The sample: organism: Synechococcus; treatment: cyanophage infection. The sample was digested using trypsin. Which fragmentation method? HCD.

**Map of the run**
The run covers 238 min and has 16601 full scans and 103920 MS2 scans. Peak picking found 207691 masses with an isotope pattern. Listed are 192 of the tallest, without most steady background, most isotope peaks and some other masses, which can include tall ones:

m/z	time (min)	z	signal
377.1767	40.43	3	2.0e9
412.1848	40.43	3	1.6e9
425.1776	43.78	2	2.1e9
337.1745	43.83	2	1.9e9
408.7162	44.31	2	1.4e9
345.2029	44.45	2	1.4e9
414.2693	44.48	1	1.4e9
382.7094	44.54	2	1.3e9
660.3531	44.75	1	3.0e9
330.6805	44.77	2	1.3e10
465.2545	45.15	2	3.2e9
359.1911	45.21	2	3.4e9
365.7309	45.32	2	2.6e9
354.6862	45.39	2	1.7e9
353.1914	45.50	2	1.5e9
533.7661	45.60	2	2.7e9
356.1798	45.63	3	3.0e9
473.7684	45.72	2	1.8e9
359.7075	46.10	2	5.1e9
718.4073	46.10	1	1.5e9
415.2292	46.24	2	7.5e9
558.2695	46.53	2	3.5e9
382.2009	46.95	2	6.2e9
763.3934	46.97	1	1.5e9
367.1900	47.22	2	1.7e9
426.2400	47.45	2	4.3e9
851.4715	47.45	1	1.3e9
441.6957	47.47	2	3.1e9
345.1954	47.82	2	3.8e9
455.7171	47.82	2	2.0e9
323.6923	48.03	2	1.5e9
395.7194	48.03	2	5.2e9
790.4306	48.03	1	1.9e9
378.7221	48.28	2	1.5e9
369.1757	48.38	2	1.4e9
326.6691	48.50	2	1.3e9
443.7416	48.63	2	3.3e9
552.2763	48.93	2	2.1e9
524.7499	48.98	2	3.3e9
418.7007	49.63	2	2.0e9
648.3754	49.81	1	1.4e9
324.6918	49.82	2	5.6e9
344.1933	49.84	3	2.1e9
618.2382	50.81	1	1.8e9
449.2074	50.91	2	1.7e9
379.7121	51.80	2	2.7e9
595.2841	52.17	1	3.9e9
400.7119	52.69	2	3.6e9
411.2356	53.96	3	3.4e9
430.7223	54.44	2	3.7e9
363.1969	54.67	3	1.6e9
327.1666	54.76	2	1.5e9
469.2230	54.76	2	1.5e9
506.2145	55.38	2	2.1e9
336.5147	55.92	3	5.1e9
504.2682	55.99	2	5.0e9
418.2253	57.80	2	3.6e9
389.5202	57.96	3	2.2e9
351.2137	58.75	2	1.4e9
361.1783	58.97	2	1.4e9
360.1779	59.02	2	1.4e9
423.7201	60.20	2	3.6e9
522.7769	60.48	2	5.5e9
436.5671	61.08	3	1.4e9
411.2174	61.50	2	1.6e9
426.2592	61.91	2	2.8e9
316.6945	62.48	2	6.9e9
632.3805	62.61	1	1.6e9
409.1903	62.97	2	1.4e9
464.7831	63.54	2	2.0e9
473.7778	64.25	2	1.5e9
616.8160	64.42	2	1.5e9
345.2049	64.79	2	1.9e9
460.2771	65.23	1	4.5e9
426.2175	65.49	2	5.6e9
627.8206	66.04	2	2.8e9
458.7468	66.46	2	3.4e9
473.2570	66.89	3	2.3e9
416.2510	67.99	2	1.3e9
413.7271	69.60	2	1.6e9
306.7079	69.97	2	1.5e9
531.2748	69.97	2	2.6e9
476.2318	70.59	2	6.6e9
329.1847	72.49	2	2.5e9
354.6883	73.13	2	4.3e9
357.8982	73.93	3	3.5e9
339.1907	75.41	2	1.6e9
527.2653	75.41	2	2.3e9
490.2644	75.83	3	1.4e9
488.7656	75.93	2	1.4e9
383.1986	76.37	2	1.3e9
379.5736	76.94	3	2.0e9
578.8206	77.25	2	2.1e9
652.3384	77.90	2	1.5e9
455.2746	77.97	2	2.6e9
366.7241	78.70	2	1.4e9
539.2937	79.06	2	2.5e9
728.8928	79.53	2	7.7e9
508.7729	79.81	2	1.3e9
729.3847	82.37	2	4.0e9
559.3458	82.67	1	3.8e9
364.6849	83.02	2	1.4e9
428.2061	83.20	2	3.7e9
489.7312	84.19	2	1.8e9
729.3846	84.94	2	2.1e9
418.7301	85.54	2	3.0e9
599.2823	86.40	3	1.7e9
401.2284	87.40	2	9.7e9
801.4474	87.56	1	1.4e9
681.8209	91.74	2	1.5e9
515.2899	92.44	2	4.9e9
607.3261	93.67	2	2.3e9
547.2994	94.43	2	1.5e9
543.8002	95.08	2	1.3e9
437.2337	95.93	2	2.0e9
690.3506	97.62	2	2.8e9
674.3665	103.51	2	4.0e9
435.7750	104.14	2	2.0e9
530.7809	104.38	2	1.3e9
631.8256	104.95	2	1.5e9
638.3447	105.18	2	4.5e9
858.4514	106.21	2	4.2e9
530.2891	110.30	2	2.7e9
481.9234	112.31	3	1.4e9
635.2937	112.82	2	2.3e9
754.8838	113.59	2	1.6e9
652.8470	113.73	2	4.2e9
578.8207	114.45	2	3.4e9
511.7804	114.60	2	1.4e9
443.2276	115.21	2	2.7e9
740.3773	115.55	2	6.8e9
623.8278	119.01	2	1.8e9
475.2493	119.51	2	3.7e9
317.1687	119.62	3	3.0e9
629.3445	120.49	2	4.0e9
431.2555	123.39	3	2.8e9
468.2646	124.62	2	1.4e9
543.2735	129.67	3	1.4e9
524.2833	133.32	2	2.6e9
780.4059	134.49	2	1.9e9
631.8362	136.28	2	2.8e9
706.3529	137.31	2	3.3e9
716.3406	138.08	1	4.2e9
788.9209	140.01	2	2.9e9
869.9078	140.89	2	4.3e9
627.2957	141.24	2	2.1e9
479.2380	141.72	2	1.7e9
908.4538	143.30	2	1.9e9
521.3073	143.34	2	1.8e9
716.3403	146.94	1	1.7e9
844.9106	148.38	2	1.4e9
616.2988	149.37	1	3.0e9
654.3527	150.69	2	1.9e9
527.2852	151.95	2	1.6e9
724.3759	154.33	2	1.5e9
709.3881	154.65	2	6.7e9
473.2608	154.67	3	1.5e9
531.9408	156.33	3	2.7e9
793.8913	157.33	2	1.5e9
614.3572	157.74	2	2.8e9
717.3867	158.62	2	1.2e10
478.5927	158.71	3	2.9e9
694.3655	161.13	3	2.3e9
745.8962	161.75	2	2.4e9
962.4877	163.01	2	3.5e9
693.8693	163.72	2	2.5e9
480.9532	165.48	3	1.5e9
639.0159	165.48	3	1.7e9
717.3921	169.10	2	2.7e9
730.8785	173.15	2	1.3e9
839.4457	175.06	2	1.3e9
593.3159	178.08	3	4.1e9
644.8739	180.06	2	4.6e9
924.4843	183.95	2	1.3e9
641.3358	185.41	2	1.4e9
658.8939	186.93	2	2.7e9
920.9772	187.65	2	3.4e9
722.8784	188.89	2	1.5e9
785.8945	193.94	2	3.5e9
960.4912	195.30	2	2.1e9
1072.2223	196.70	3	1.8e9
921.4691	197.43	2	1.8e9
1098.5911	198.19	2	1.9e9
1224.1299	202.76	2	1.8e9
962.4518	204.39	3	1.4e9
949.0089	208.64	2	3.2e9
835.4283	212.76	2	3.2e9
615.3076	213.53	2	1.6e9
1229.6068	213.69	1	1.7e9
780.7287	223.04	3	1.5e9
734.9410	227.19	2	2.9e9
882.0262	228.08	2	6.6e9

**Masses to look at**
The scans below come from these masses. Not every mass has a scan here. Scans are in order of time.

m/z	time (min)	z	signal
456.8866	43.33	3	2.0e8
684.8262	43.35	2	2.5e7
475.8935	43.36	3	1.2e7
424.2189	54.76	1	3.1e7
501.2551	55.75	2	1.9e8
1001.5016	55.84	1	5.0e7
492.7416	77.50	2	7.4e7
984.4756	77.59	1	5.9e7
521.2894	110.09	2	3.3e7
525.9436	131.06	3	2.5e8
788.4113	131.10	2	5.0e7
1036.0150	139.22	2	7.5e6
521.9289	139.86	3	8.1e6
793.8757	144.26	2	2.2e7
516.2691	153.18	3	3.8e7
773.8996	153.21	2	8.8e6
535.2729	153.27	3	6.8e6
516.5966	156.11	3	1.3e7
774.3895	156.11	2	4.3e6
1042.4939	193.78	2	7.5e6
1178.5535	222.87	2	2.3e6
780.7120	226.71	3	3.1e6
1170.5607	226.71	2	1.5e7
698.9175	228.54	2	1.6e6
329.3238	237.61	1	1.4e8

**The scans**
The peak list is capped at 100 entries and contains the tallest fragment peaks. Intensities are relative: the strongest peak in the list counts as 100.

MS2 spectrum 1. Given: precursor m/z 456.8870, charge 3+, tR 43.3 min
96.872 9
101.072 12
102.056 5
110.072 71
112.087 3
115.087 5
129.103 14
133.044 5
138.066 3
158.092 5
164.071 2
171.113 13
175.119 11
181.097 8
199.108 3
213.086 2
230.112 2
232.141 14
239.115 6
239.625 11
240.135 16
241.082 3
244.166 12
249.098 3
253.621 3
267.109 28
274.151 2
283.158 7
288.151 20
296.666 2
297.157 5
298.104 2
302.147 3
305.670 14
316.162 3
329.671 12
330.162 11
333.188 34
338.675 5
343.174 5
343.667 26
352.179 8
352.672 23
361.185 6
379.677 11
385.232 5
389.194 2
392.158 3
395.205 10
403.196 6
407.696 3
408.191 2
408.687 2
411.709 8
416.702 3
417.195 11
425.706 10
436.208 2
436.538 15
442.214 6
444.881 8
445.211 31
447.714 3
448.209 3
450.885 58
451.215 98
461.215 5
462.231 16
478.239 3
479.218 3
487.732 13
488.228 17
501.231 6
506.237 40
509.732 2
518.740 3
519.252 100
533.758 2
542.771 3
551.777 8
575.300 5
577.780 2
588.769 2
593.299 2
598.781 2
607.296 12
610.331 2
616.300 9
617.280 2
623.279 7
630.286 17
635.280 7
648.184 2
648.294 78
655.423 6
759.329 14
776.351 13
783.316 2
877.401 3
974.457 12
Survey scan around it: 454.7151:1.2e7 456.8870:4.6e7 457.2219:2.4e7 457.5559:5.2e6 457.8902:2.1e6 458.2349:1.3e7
Call: HEKPTQEGETGR
Estimated confidence: 99%
Interpreted peaks: y1 = 175.119, y2 = 232.141, y3 = 333.188, y4 = 462.231, y5 = 519.252, y6 = 648.294, y7 = 776.351, y8 = 877.401, y9 = 974.457, y9++ = 487.732, y10++ = 551.777, y11++ = 616.300, b2 = 267.109, b3 = 395.205, b5 = 593.299, b5++ = 297.157, b6++ = 361.185, b7++ = 425.706, b9++ = 518.740, y1-NH3 = 158.092, y3-NH3 = 316.162, y6-H2O = 630.286, y7-NH3 = 759.329, y7-H2O++ = 379.677, y9-NH3++ = 479.218, y10-H2O++ = 542.771, y11-H2O++ = 607.296, b2-H2O = 249.098, b5-H2O = 575.300, b5-H2O++ = 288.151, b6-H2O++ = 352.179, b6-NH3++ = 352.672, b7-H2O++ = 416.702, b7-NH3++ = 417.195, b9-H2O++ = 509.732, b11-H2O++ = 588.769, a2 = 239.115, precursor-H2O+++ = 450.885, precursor-NH3+++ = 451.215, internal PT-CO = 171.113, internal PT-H2O = 181.097, internal PT = 199.108, internal TQ = 230.112, immonium Q = 101.072, immonium E = 102.056, immonium H = 110.072, immonium R-NH3 = 112.087

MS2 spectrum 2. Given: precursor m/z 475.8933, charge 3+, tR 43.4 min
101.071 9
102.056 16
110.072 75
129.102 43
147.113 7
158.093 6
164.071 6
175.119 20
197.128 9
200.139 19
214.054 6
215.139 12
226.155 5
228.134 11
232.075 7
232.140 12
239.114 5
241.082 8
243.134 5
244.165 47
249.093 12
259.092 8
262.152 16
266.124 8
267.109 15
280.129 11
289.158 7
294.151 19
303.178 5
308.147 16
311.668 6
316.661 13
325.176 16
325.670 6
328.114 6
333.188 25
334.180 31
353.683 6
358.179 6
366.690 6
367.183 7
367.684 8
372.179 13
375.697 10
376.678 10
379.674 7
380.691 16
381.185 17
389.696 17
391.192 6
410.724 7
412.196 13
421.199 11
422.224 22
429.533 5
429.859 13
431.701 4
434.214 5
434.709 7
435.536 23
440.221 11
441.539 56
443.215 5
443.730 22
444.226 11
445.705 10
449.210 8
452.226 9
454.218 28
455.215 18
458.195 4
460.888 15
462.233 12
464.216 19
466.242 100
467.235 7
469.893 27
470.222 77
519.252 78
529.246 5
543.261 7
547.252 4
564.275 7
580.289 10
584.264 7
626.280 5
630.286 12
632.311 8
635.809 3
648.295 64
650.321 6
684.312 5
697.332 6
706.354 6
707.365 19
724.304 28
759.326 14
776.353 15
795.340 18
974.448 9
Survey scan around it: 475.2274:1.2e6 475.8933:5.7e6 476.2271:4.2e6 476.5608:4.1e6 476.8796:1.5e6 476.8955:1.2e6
Compared with scan 1, the neutral mass is about 57.02 Da heavier. Recurring here: that scan's y1, y2, y3, y4, y5, y6, y7 and y9. Moved by the same mass, divided by the ion's charge: that scan's b3 to 452.226, b5 to 650.321, b5++ to 325.670, b6++ to 389.696, b7++ to 454.218.
Call: HEK[+57.0215]PTQEGETGR
Estimated confidence: 90%
Interpreted peaks: y1 = 175.119, y2 = 232.140, y3 = 333.188, y4 = 462.233, y5 = 519.252, y6 = 648.295, y7 = 776.353, y9 = 974.448, y10++ = 580.289, b2 = 267.109, b3 = 452.226, b5 = 650.321, b5++ = 325.670, b6++ = 389.696, b7++ = 454.218, b9++ = 547.252, b11++ = 626.280, y1-NH3 = 158.093, y4-H2O = 444.226, y6-H2O = 630.286, y7-NH3 = 759.326, y7-H2O++ = 379.674, y11-H2O++ = 635.809, b3-H2O = 434.214, b5-H2O = 632.311, b5-H2O++ = 316.661, b6-H2O++ = 380.691, b6-NH3++ = 381.185, b7-NH3++ = 445.705, a2 = 239.114, precursor-H2O+++ = 469.893, precursor-NH3+++ = 470.222, immonium Q = 101.071, immonium E = 102.056, immonium H = 110.072

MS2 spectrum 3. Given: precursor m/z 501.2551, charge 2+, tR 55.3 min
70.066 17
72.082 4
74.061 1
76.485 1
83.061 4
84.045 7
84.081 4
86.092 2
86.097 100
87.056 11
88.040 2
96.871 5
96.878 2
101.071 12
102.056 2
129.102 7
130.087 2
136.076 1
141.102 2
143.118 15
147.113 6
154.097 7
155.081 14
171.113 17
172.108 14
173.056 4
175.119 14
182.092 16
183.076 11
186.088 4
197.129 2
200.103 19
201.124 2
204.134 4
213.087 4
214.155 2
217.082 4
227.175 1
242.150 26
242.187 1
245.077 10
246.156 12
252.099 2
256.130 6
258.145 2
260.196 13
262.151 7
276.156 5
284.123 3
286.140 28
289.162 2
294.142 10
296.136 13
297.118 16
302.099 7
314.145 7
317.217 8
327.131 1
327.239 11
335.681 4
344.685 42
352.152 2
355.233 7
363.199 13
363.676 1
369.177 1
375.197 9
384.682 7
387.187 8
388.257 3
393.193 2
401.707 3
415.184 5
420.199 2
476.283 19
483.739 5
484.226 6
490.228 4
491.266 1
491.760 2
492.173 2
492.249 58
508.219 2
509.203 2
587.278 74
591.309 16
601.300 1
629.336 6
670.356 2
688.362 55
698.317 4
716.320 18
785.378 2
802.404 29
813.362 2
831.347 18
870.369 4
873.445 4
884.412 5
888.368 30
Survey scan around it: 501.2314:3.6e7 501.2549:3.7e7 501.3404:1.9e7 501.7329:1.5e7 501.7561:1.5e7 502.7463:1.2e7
Call: QANPDLTSR
Estimated confidence: 99%
Interpreted peaks: y1 = 175.119, y2 = 262.151, y3 = 363.199, y4 = 476.283, y5 = 591.309, y6 = 688.362, y6++ = 344.685, y7 = 802.404, y7++ = 401.707, y8 = 873.445, b2 = 200.103, b3 = 314.145, y6-H2O = 670.356, y6-H2O++ = 335.681, y7-NH3 = 785.378, b2-H2O = 182.092, b2-NH3 = 183.076, b3-H2O = 296.136, b3-NH3 = 297.118, b4-H2O = 393.193, b5-H2O = 508.219, b5-NH3 = 509.203, a1 = 101.071, a2 = 172.108, precursor-H2O++ = 492.249, internal AN = 186.088, internal PD = 213.087, internal NPD = 327.131, immonium P = 70.066, immonium T = 74.061, immonium Q-NH3 = 84.045, immonium L/I = 86.097, immonium N = 87.056, immonium D = 88.040
Probable co-eluting peptide: LGDEPDEAR (2+), giving b2 = 171.113, y2 = 246.156, b3 = 286.140, y3 = 375.197, b4 = 415.184, y4 = 490.228, y5 = 587.278, y6 = 716.320, y7 = 831.347, y8 = 888.368

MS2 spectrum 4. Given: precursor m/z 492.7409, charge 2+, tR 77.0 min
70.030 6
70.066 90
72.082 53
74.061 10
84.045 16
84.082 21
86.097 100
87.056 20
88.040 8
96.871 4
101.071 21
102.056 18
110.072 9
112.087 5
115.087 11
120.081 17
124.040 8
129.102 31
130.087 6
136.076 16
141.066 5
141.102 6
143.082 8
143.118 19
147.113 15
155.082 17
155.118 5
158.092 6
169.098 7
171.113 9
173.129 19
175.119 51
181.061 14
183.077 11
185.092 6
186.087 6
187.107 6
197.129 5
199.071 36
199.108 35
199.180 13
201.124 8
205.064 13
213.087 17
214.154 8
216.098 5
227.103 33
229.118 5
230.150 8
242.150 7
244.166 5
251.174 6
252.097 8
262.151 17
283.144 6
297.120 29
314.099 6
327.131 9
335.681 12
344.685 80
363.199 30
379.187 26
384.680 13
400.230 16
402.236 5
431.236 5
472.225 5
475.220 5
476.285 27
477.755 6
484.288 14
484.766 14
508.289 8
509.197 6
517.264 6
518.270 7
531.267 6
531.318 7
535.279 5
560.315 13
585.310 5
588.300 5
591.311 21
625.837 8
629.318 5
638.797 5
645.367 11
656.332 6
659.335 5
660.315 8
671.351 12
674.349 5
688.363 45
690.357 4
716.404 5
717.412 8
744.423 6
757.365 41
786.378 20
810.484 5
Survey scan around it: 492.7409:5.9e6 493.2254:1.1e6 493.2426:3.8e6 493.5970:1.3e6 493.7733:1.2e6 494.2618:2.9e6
Compared with scan 3, this peptide measures about 17.03 Da lighter. The peaks in common include that scan's y1, y2, y3, y4, y5, y6 and y6++. Shifted by that mass: that scan's b2 to 183.077, b3 to 297.120.
Call: [-17.0265]-QANPDLTSR
Estimated confidence: 99%
Interpreted peaks: y1 = 175.119, y2 = 262.151, y3 = 363.199, y4 = 476.285, y5 = 591.311, y6 = 688.363, y6++ = 344.685, b2 = 183.077, b3 = 297.120, b5 = 509.197, y1-NH3 = 158.092, y6-H2O++ = 335.681, a1 = 84.045, a2 = 155.082, internal NPD = 327.131, immonium P = 70.066, immonium T = 74.061, immonium L/I = 86.097, immonium N = 87.056, immonium D = 88.040, immonium Q = 101.071, immonium R-NH3 = 112.087

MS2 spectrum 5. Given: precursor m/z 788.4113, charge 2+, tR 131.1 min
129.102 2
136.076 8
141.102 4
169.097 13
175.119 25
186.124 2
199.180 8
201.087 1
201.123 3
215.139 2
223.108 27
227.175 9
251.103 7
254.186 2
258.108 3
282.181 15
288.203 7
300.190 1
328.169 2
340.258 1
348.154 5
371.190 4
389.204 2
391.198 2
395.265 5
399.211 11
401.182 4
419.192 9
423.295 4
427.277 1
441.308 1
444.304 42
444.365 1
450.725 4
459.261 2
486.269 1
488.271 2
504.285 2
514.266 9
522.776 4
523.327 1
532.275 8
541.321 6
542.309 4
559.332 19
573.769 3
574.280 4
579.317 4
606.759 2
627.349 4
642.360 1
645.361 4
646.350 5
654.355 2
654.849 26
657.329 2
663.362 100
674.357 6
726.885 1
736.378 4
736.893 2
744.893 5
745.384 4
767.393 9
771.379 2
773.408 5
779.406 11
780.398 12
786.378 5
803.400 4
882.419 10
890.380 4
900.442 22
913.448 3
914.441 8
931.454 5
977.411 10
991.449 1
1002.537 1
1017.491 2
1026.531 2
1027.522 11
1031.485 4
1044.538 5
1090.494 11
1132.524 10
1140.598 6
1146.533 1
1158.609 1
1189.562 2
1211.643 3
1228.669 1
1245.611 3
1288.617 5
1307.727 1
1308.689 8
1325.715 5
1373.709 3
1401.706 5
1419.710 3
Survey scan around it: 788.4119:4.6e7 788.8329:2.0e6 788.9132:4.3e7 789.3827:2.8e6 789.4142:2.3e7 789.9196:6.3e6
Call: SYPALLQEDDRIR
Estimated confidence: 99%
Interpreted peaks: y1 = 175.119, y2 = 288.203, y3 = 444.304, y4 = 559.332, y5 = 674.357, y6 = 803.400, y7 = 931.454, y8 = 1044.538, y8++ = 522.776, y9++ = 579.317, y10 = 1228.669, y11 = 1325.715, y11++ = 663.362, y12++ = 744.893, b2 = 251.103, b3 = 348.154, b4 = 419.192, b5 = 532.275, b6 = 645.361, b9 = 1017.491, b10 = 1132.524, b11 = 1288.617, b12 = 1401.706, y3-NH3 = 427.277, y4-H2O = 541.321, y4-NH3 = 542.309, y5-NH3 = 657.329, y6-NH3 = 786.378, y7-H2O = 913.448, y7-NH3 = 914.441, y8-H2O = 1026.531, y8-NH3 = 1027.522, y9-NH3 = 1140.598, y10-NH3 = 1211.643, y11-NH3 = 1308.689, y11-H2O++ = 654.355, y11-NH3++ = 654.849, y12-NH3++ = 736.378, b4-H2O = 401.182, b5-H2O = 514.266, b6-H2O = 627.349, a2 = 223.108, a4 = 391.198, a5 = 504.285, a12 = 1373.709, precursor-H2O++ = 779.406, internal PA-CO = 141.102, internal PA = 169.097, internal LL-CO = 199.180, internal LL = 227.175, internal QE = 258.108, internal PAL = 282.181, internal LQE = 371.190, internal PALL = 395.265, internal PALLQ = 523.327, immonium Y = 136.076

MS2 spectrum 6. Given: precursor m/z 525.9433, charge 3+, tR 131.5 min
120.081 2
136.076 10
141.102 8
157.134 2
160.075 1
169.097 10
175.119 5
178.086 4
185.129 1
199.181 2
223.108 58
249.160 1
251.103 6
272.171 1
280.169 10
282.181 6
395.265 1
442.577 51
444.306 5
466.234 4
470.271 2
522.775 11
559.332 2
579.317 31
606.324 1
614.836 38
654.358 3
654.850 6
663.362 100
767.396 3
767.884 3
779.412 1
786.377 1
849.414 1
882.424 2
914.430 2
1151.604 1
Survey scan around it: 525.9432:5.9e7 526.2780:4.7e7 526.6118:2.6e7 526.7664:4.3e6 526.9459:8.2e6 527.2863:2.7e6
The same neutral mass as scan 5, in a different charge state and at about the same time. The peaks in common include that scan's b2, y1, y3, y4, y8++, y9++ and y11++.
Call: SYPALLQEDDRIR
Estimated confidence: 99%
Interpreted peaks: y1 = 175.119, y3 = 444.306, y4 = 559.332, y4++ = 280.169, y7++ = 466.234, y8++ = 522.775, y9++ = 579.317, y10++ = 614.836, y11++ = 663.362, y11+++ = 442.577, b2 = 251.103, y6-NH3 = 786.377, y7-NH3 = 914.430, y10-NH3++ = 606.324, y11-H2O++ = 654.358, y11-NH3++ = 654.850, a2 = 223.108, internal PA-CO = 141.102, internal AL-CO = 157.134, internal PA = 169.097, internal AL = 185.129, internal PAL = 282.181, internal PALL = 395.265, immonium Y = 136.076

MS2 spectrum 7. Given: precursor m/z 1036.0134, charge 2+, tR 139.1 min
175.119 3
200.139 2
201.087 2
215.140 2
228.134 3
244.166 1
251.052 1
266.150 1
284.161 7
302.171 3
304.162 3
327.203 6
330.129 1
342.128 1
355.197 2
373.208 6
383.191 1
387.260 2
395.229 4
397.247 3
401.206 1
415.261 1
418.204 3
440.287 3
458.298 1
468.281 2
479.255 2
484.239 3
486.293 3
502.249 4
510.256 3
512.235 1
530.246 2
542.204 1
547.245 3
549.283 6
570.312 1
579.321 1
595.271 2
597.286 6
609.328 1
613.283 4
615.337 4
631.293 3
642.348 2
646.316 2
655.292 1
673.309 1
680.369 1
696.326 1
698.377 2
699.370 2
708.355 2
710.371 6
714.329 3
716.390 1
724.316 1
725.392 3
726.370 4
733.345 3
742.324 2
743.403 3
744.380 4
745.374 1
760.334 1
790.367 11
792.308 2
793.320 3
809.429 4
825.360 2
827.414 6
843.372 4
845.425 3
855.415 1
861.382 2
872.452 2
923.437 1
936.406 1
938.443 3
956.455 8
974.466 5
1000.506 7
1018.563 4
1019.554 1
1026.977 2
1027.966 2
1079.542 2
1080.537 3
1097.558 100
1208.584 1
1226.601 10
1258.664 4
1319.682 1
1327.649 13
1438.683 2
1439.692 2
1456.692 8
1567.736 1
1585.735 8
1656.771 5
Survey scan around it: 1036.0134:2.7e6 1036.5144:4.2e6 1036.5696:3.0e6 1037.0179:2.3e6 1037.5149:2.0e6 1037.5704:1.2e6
Call: ITSLAEETEPPIGSVENER
Estimated confidence: 99%
Interpreted peaks: y1 = 175.119, y2 = 304.162, y3 = 418.204, y4 = 547.245, y5 = 646.316, y6 = 733.345, y7 = 790.367, y9 = 1000.506, y10 = 1097.558, y10++ = 549.283, y11 = 1226.601, y12 = 1327.649, y13 = 1456.692, y14 = 1585.735, y15 = 1656.771, b2 = 215.140, b3 = 302.171, b5 = 486.293, b6 = 615.337, b7 = 744.380, b8 = 845.425, b9 = 974.466, y10-H2O = 1079.542, y10-NH3 = 1080.537, y11-H2O = 1208.584, y13-H2O = 1438.683, y14-H2O = 1567.736, b3-H2O = 284.161, b4-H2O = 397.247, b5-H2O = 468.281, b7-H2O = 726.370, b8-H2O = 827.414, b9-H2O = 956.455, a5 = 458.298, internal AE = 201.087, internal AEE = 330.129, internal PIGS = 355.197, internal TSLA = 373.208, internal SLAE = 401.206, y13-H2O iso1 = 1439.692

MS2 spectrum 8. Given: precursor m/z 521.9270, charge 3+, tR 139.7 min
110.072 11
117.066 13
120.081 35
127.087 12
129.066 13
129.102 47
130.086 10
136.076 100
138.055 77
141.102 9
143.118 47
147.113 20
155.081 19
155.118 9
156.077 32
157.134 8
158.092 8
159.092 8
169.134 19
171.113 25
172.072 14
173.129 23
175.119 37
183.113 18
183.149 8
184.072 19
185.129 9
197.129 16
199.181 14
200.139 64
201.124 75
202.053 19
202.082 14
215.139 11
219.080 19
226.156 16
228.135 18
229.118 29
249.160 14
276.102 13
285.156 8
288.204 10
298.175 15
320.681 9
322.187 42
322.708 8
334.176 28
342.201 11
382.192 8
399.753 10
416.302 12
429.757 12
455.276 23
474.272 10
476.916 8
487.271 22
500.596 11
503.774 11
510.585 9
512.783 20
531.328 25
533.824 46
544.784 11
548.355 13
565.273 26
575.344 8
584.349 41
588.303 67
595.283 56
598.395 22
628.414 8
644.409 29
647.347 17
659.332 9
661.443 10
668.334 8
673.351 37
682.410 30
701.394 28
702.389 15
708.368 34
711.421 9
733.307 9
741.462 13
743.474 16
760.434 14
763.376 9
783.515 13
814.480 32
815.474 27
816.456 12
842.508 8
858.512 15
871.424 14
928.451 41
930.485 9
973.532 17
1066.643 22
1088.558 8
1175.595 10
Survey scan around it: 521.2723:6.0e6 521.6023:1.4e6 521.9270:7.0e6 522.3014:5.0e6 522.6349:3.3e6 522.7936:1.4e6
Call: AM[+15.9949]GLSDN[+0.9840]DVLDKLR
Estimated confidence: 99%
Interpreted peaks: y1 = 175.119, y2 = 288.204, y3 = 416.302, y4 = 531.328, y5 = 644.409, y5++ = 322.708, y6 = 743.474, y7 = 858.512, y7++ = 429.757, y8 = 973.532, y8++ = 487.271, y9 = 1088.558, y9++ = 544.784, y10 = 1175.595, y10++ = 588.303, y12++ = 673.351, b2 = 219.080, b3 = 276.102, y1-NH3 = 158.092, y3-NH3++ = 200.139, b2-CH4SO = 155.081, precursor-CH4SO+++ = 500.596

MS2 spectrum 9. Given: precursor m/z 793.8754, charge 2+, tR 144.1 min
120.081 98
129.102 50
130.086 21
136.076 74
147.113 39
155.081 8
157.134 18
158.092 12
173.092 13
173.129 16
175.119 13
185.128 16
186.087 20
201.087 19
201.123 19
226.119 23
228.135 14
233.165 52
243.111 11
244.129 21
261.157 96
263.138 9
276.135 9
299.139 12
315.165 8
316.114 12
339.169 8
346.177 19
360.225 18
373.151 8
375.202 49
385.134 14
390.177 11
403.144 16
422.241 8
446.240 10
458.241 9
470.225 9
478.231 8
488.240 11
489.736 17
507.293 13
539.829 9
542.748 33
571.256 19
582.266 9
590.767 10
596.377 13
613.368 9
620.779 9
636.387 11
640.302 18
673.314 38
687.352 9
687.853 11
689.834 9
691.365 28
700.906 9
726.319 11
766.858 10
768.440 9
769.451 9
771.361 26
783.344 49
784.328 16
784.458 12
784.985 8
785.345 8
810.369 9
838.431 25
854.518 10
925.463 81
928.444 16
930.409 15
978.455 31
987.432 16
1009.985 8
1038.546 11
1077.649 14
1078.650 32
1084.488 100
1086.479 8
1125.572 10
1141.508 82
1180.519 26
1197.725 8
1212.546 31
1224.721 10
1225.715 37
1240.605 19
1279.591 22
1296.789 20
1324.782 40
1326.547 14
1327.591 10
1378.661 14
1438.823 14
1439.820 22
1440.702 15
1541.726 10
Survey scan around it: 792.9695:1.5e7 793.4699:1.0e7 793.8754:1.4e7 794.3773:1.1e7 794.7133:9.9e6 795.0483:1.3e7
Call: FLNAGPGFGGSC[+57.0215]FQK
Estimated confidence: 99%
Interpreted peaks: y1 = 147.113, y3 = 422.241, y4 = 582.266, y6 = 726.319, y7 = 783.344, y8 = 930.409, y9 = 987.432, y10 = 1084.488, y10++ = 542.748, y11 = 1141.508, y11++ = 571.256, y12 = 1212.546, b2 = 261.157, b3 = 375.202, b4 = 446.240, y1-H2O = 129.102, y1-NH3 = 130.086, b7-NH3 = 640.302, a2 = 233.165, internal AGP = 226.119, immonium F = 120.081

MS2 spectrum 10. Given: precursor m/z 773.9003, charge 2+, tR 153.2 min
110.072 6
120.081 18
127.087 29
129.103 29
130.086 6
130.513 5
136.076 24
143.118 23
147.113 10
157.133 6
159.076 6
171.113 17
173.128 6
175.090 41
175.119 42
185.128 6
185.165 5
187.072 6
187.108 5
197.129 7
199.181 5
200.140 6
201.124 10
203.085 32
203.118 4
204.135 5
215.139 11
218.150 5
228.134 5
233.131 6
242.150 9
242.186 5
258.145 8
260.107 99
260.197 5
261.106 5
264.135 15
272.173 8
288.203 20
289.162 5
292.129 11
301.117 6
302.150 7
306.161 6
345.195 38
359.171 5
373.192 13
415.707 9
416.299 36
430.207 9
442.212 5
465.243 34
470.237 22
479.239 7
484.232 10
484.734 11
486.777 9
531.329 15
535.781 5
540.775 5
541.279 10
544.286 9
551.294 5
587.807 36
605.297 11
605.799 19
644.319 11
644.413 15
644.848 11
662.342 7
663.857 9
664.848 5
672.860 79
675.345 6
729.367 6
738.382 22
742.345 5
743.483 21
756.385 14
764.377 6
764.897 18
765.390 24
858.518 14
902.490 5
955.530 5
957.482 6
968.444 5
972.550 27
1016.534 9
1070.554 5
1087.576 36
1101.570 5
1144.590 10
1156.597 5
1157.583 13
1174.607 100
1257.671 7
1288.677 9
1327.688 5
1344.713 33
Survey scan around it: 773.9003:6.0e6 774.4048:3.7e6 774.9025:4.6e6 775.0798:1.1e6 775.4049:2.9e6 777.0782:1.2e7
Against scan 8, the neutral mass is about 16.97 Da lighter. The peaks in common include that scan's y1, y2, y3, y4, y5 and y6.
Call: AMGLSDNDVLDKLR
Estimated confidence: 99%
Interpreted peaks: y1 = 175.119, y2 = 288.203, y3 = 416.299, y4 = 531.329, y5 = 644.413, y6 = 743.483, y8 = 972.550, y8++ = 486.777, y9 = 1087.576, y9++ = 544.286, y10 = 1174.607, y10++ = 587.807, y12 = 1344.713, y12++ = 672.860, y13++ = 738.382, b2 = 203.085, b3 = 260.107, b4 = 373.192, y8-NH3 = 955.530, y9-NH3 = 1070.554, y9-NH3++ = 535.781, y10-H2O = 1156.597, y10-NH3 = 1157.583, y12-NH3 = 1327.688, y12-H2O++ = 663.857, b5-H2O = 442.212, a2 = 175.090, a4 = 345.195, precursor-H2O++ = 764.897, precursor-NH3++ = 765.390, internal GL-CO = 143.118, internal GL = 171.113, internal LS-CO = 173.128, internal LS = 201.124, internal KL = 242.186, internal GLS = 258.145

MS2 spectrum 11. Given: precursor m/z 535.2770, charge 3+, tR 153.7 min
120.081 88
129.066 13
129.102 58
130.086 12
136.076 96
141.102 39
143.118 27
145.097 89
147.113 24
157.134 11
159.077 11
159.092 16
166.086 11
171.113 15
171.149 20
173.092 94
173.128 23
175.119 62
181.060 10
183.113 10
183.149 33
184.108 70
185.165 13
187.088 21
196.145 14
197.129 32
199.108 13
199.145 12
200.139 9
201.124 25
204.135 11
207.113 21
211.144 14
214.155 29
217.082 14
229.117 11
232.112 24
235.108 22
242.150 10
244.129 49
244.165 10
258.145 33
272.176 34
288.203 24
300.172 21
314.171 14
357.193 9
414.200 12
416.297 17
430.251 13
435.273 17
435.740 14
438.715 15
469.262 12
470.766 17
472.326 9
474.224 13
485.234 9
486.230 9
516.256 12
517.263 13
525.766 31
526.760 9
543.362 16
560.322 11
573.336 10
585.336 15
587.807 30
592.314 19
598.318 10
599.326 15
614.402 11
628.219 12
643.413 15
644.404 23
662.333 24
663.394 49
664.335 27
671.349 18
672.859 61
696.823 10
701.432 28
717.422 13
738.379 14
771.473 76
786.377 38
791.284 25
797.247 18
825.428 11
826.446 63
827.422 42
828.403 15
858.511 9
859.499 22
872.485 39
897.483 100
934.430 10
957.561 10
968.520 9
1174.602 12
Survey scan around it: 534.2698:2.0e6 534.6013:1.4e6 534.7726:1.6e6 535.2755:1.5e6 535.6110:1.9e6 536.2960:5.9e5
Call: [+57.0215]-AMGLSDNDVLDKLR
Estimated confidence: 40%
Interpreted peaks: y1 = 175.119, y2 = 288.203, y3 = 416.297, y5 = 644.404, y7 = 858.511, y10 = 1174.602, y10++ = 587.807, y12++ = 672.859, y13++ = 738.379, b1 = 129.066, y3-NH3++ = 200.139, a2 = 232.112

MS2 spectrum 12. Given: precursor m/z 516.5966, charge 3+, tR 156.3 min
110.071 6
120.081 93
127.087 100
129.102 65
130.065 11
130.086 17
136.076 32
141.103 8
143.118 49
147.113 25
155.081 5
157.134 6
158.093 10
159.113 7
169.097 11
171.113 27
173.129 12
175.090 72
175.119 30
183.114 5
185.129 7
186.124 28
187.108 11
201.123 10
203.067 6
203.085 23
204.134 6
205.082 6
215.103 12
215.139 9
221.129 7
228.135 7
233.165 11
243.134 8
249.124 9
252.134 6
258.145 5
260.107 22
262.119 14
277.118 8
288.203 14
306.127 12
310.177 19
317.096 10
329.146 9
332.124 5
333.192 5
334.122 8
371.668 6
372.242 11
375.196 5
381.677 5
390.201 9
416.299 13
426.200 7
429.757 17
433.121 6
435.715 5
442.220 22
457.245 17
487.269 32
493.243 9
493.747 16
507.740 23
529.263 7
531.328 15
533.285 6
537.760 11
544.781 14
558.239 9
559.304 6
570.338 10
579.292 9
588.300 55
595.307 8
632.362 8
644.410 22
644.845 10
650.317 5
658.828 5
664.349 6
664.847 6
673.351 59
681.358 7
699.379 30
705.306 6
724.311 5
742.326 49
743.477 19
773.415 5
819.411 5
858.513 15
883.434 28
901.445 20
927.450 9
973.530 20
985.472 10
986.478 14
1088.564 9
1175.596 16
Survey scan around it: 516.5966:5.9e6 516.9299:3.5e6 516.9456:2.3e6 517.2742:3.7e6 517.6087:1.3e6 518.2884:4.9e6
Relative to scan 10, this peptide measures about 0.98 Da heavier. The peaks in common include that scan's b2, b3, y1, y2, y3, y4, y5 and y6. Moved by the same mass, divided by the ion's charge: that scan's y8 to 973.530, y8++ to 487.269, y9 to 1088.564, y9++ to 544.781, y10 to 1175.596.
Call: AMGLSDN[+0.9840]DVLDKLR
Estimated confidence: 99%
Interpreted peaks: y1 = 175.119, y2 = 288.203, y3 = 416.299, y4 = 531.328, y5 = 644.410, y6 = 743.477, y6++ = 372.242, y7 = 858.513, y7++ = 429.757, y8 = 973.530, y8++ = 487.269, y9 = 1088.564, y9++ = 544.781, y10 = 1175.596, y10++ = 588.300, y11++ = 644.845, y12++ = 673.351, b2 = 203.085, b3 = 260.107, y1-NH3 = 158.093, y10-H2O++ = 579.292, y12-H2O++ = 664.349, y12-NH3++ = 664.847, a2 = 175.090, internal GLS = 258.145, internal SDN[+0.9840]D = 433.121

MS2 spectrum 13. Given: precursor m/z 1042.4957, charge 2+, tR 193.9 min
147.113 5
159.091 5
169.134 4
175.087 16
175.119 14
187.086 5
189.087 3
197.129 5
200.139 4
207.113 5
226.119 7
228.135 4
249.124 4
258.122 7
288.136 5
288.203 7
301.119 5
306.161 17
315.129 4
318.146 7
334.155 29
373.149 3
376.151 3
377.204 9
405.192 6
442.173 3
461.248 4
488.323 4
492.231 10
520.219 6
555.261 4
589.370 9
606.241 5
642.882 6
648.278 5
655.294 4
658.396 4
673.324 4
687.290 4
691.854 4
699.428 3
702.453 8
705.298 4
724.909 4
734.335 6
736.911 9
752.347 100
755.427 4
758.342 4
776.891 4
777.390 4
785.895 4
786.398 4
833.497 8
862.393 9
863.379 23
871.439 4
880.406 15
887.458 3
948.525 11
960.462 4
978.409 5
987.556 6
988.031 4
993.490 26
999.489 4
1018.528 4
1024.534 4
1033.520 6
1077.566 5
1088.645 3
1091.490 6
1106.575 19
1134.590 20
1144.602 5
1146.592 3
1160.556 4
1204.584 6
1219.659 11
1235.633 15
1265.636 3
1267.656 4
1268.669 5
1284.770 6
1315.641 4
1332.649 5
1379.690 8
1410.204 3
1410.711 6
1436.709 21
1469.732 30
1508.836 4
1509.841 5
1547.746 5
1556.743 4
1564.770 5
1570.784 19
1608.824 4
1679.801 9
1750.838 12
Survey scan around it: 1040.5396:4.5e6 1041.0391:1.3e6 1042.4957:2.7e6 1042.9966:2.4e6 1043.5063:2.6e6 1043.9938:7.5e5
Call: FWADQGC[+57.0215]LLLQPYDTEK
Estimated confidence: 99%
Interpreted peaks: y1 = 147.113, y3 = 377.204, y4 = 492.231, y5 = 655.294, y6 = 752.347, y7 = 880.406, y8 = 993.490, y9 = 1106.575, y10 = 1219.659, y11 = 1379.690, y12 = 1436.709, y13 = 1564.770, y14 = 1679.801, y15 = 1750.838, b2 = 334.155, b3 = 405.192, b4 = 520.219, b5 = 648.278, b6 = 705.298, b8 = 978.409, b9 = 1091.490, b10 = 1204.584, b11 = 1332.649, y6-H2O = 734.335, y7-H2O = 862.393, y7-NH3 = 863.379, y13-NH3 = 1547.746, b6-H2O = 687.290, a2 = 306.161, internal QP = 226.119, internal WA = 258.122, internal ADQ = 315.129, internal WAD = 373.149, internal PYD = 376.151, internal PYDTE = 606.241, immonium W = 159.091

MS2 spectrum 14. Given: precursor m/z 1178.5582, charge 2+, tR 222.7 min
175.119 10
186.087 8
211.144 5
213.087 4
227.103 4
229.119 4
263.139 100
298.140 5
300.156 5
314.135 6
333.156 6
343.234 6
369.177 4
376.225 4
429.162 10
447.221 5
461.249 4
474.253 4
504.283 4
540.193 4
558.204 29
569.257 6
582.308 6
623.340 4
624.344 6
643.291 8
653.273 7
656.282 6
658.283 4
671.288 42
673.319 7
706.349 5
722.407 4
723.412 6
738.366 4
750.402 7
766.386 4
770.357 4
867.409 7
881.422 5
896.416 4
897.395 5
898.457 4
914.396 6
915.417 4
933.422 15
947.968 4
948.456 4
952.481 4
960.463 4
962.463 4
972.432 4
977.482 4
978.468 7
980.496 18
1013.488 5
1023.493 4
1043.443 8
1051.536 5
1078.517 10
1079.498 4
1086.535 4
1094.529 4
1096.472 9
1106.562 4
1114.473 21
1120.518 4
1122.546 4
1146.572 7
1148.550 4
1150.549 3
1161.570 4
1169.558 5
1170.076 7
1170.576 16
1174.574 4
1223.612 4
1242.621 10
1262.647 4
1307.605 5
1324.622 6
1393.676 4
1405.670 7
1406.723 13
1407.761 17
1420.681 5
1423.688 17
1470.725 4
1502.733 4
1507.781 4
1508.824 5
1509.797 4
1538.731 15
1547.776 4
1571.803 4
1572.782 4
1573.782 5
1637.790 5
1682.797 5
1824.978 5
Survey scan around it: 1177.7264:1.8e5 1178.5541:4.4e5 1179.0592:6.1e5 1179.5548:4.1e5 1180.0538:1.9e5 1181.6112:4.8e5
Call: AEPEAASW[+15.9949]NAAPLVPDTDEIPF
Estimated confidence: 40%
Interpreted peaks: y2 = 263.139, y3 = 376.225, y8 = 933.422, y11 = 1242.621, b3 = 298.140, b6 = 569.257, b10 = 1043.443, b11 = 1114.473, b13 = 1324.622, b14 = 1423.688, y8-H2O = 915.417, y15-H2O = 1682.797, b11-H2O = 1096.472, b14-H2O = 1405.670, b15-H2O = 1502.733, precursor-H2O++ = 1169.558, internal PDT = 314.135, internal PEAA = 369.177, internal PDTD = 429.162, internal PDTDE = 558.204, internal PLVPDT = 623.340, internal PEAASW[+15.9949] = 658.283, internal PDTDEI = 671.288

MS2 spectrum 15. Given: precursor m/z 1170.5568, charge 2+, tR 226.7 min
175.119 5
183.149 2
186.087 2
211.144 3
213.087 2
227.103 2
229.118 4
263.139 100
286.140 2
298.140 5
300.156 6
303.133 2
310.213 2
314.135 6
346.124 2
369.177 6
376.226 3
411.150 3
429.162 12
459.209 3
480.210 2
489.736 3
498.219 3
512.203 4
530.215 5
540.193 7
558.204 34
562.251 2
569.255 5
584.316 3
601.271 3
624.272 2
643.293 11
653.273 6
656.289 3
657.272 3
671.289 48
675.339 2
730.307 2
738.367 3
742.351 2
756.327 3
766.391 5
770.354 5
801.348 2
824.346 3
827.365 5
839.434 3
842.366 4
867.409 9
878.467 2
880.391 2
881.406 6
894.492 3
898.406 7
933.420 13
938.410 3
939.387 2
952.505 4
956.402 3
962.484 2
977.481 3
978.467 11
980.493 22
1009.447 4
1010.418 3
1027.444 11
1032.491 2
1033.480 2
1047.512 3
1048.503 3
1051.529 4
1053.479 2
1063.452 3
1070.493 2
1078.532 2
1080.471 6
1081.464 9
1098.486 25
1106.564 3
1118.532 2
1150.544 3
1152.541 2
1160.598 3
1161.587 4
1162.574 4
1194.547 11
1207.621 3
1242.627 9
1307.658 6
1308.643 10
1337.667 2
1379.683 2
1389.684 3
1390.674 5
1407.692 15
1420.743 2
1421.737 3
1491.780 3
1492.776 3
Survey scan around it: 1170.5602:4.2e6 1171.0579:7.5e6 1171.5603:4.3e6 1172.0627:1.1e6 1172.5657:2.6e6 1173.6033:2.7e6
Call: AEPEAASWNAAPLVPDTDEIPF
Estimated confidence: 99%
Interpreted peaks: y2 = 263.139, y3 = 376.226, y8 = 933.420, y9 = 1032.491, y11 = 1242.627, b3 = 298.140, b5 = 498.219, b6 = 569.255, b7 = 656.289, b8 = 842.366, b10 = 1027.444, b11 = 1098.486, b14 = 1407.692, b5-H2O = 480.210, b9-NH3 = 939.387, b10-H2O = 1009.447, b10-NH3 = 1010.418, b11-H2O = 1080.471, b11-NH3 = 1081.464, b14-H2O = 1389.684, b14-NH3 = 1390.674, a11 = 1070.493, internal PL-CO = 183.149, internal NA = 186.087, internal PL = 211.144, internal PD = 213.087, internal EP = 227.103, internal PLV = 310.213, internal PDT = 314.135, internal TDE = 346.124, internal PEAA = 369.177, internal PDTD = 429.162, internal TDEI = 459.209, internal PDTDE = 558.204, internal PDTDEI = 671.289

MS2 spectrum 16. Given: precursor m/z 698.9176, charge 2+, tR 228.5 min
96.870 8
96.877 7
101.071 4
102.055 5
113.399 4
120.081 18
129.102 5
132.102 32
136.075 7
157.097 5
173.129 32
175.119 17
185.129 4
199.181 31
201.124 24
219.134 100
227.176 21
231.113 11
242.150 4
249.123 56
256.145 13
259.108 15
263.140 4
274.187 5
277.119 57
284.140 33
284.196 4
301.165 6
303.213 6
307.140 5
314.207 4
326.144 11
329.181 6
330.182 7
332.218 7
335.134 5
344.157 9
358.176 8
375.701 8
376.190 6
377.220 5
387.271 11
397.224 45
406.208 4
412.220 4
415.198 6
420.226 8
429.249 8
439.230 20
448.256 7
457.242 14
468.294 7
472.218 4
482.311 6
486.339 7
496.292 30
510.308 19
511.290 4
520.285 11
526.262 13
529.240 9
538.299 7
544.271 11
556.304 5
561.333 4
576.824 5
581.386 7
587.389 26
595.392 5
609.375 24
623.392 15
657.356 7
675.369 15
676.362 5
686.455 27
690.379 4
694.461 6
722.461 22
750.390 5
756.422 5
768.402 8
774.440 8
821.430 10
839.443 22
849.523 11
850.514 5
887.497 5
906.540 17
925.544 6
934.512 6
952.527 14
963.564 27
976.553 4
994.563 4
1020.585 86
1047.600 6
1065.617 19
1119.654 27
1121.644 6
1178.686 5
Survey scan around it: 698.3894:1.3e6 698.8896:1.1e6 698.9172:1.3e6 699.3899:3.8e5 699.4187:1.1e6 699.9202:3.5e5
Call: LLPWLVGGTGALSI
Estimated confidence: 99%
Interpreted peaks: y1 = 132.102, y2 = 219.134, y3 = 332.218, y8 = 675.369, y9 = 774.440, b2 = 227.176, b4 = 510.308, b5 = 623.392, b6 = 722.461, b11 = 1065.617, b12 = 1178.686, y2-H2O = 201.124, y3-H2O = 314.207, y8-H2O = 657.356, y9-H2O = 756.422, b10-H2O = 976.553, b11-H2O = 1047.600, a2 = 199.181, a4 = 482.311, a6 = 694.461, internal GAL = 242.150, internal GALS = 329.181, internal LPW = 397.224, internal PWLV = 496.292

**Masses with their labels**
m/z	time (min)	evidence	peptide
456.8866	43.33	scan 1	HEKPTQEGETGR
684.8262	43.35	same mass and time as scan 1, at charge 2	HEKPTQEGETGR
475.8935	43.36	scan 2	HEK[+57.0215]PTQEGETGR
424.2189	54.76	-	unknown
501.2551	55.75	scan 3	QANPDLTSR
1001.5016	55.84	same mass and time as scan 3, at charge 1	QANPDLTSR
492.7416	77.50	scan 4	[-17.0265]-QANPDLTSR
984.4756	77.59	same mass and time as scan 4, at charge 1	[-17.0265]-QANPDLTSR
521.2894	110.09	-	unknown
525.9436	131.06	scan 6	SYPALLQEDDRIR
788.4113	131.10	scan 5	SYPALLQEDDRIR
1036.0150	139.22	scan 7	ITSLAEETEPPIGSVENER
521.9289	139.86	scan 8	AM[+15.9949]GLSDN[+0.9840]DVLDKLR
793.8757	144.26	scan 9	FLNAGPGFGGSC[+57.0215]FQK
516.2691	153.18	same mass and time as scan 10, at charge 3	AMGLSDNDVLDKLR
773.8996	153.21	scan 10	AMGLSDNDVLDKLR
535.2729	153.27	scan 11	[+57.0215]-AMGLSDNDVLDKLR (only a guess)
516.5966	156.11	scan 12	AMGLSDN[+0.9840]DVLDKLR
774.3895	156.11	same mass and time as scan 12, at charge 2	AMGLSDN[+0.9840]DVLDKLR
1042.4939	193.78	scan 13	FWADQGC[+57.0215]LLLQPYDTEK
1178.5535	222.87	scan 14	AEPEAASW[+15.9949]NAAPLVPDTDEIPF (only a guess)
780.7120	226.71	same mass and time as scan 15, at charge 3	AEPEAASWNAAPLVPDTDEIPF
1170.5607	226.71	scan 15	AEPEAASWNAAPLVPDTDEIPF
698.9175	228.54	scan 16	LLPWLVGGTGALSI
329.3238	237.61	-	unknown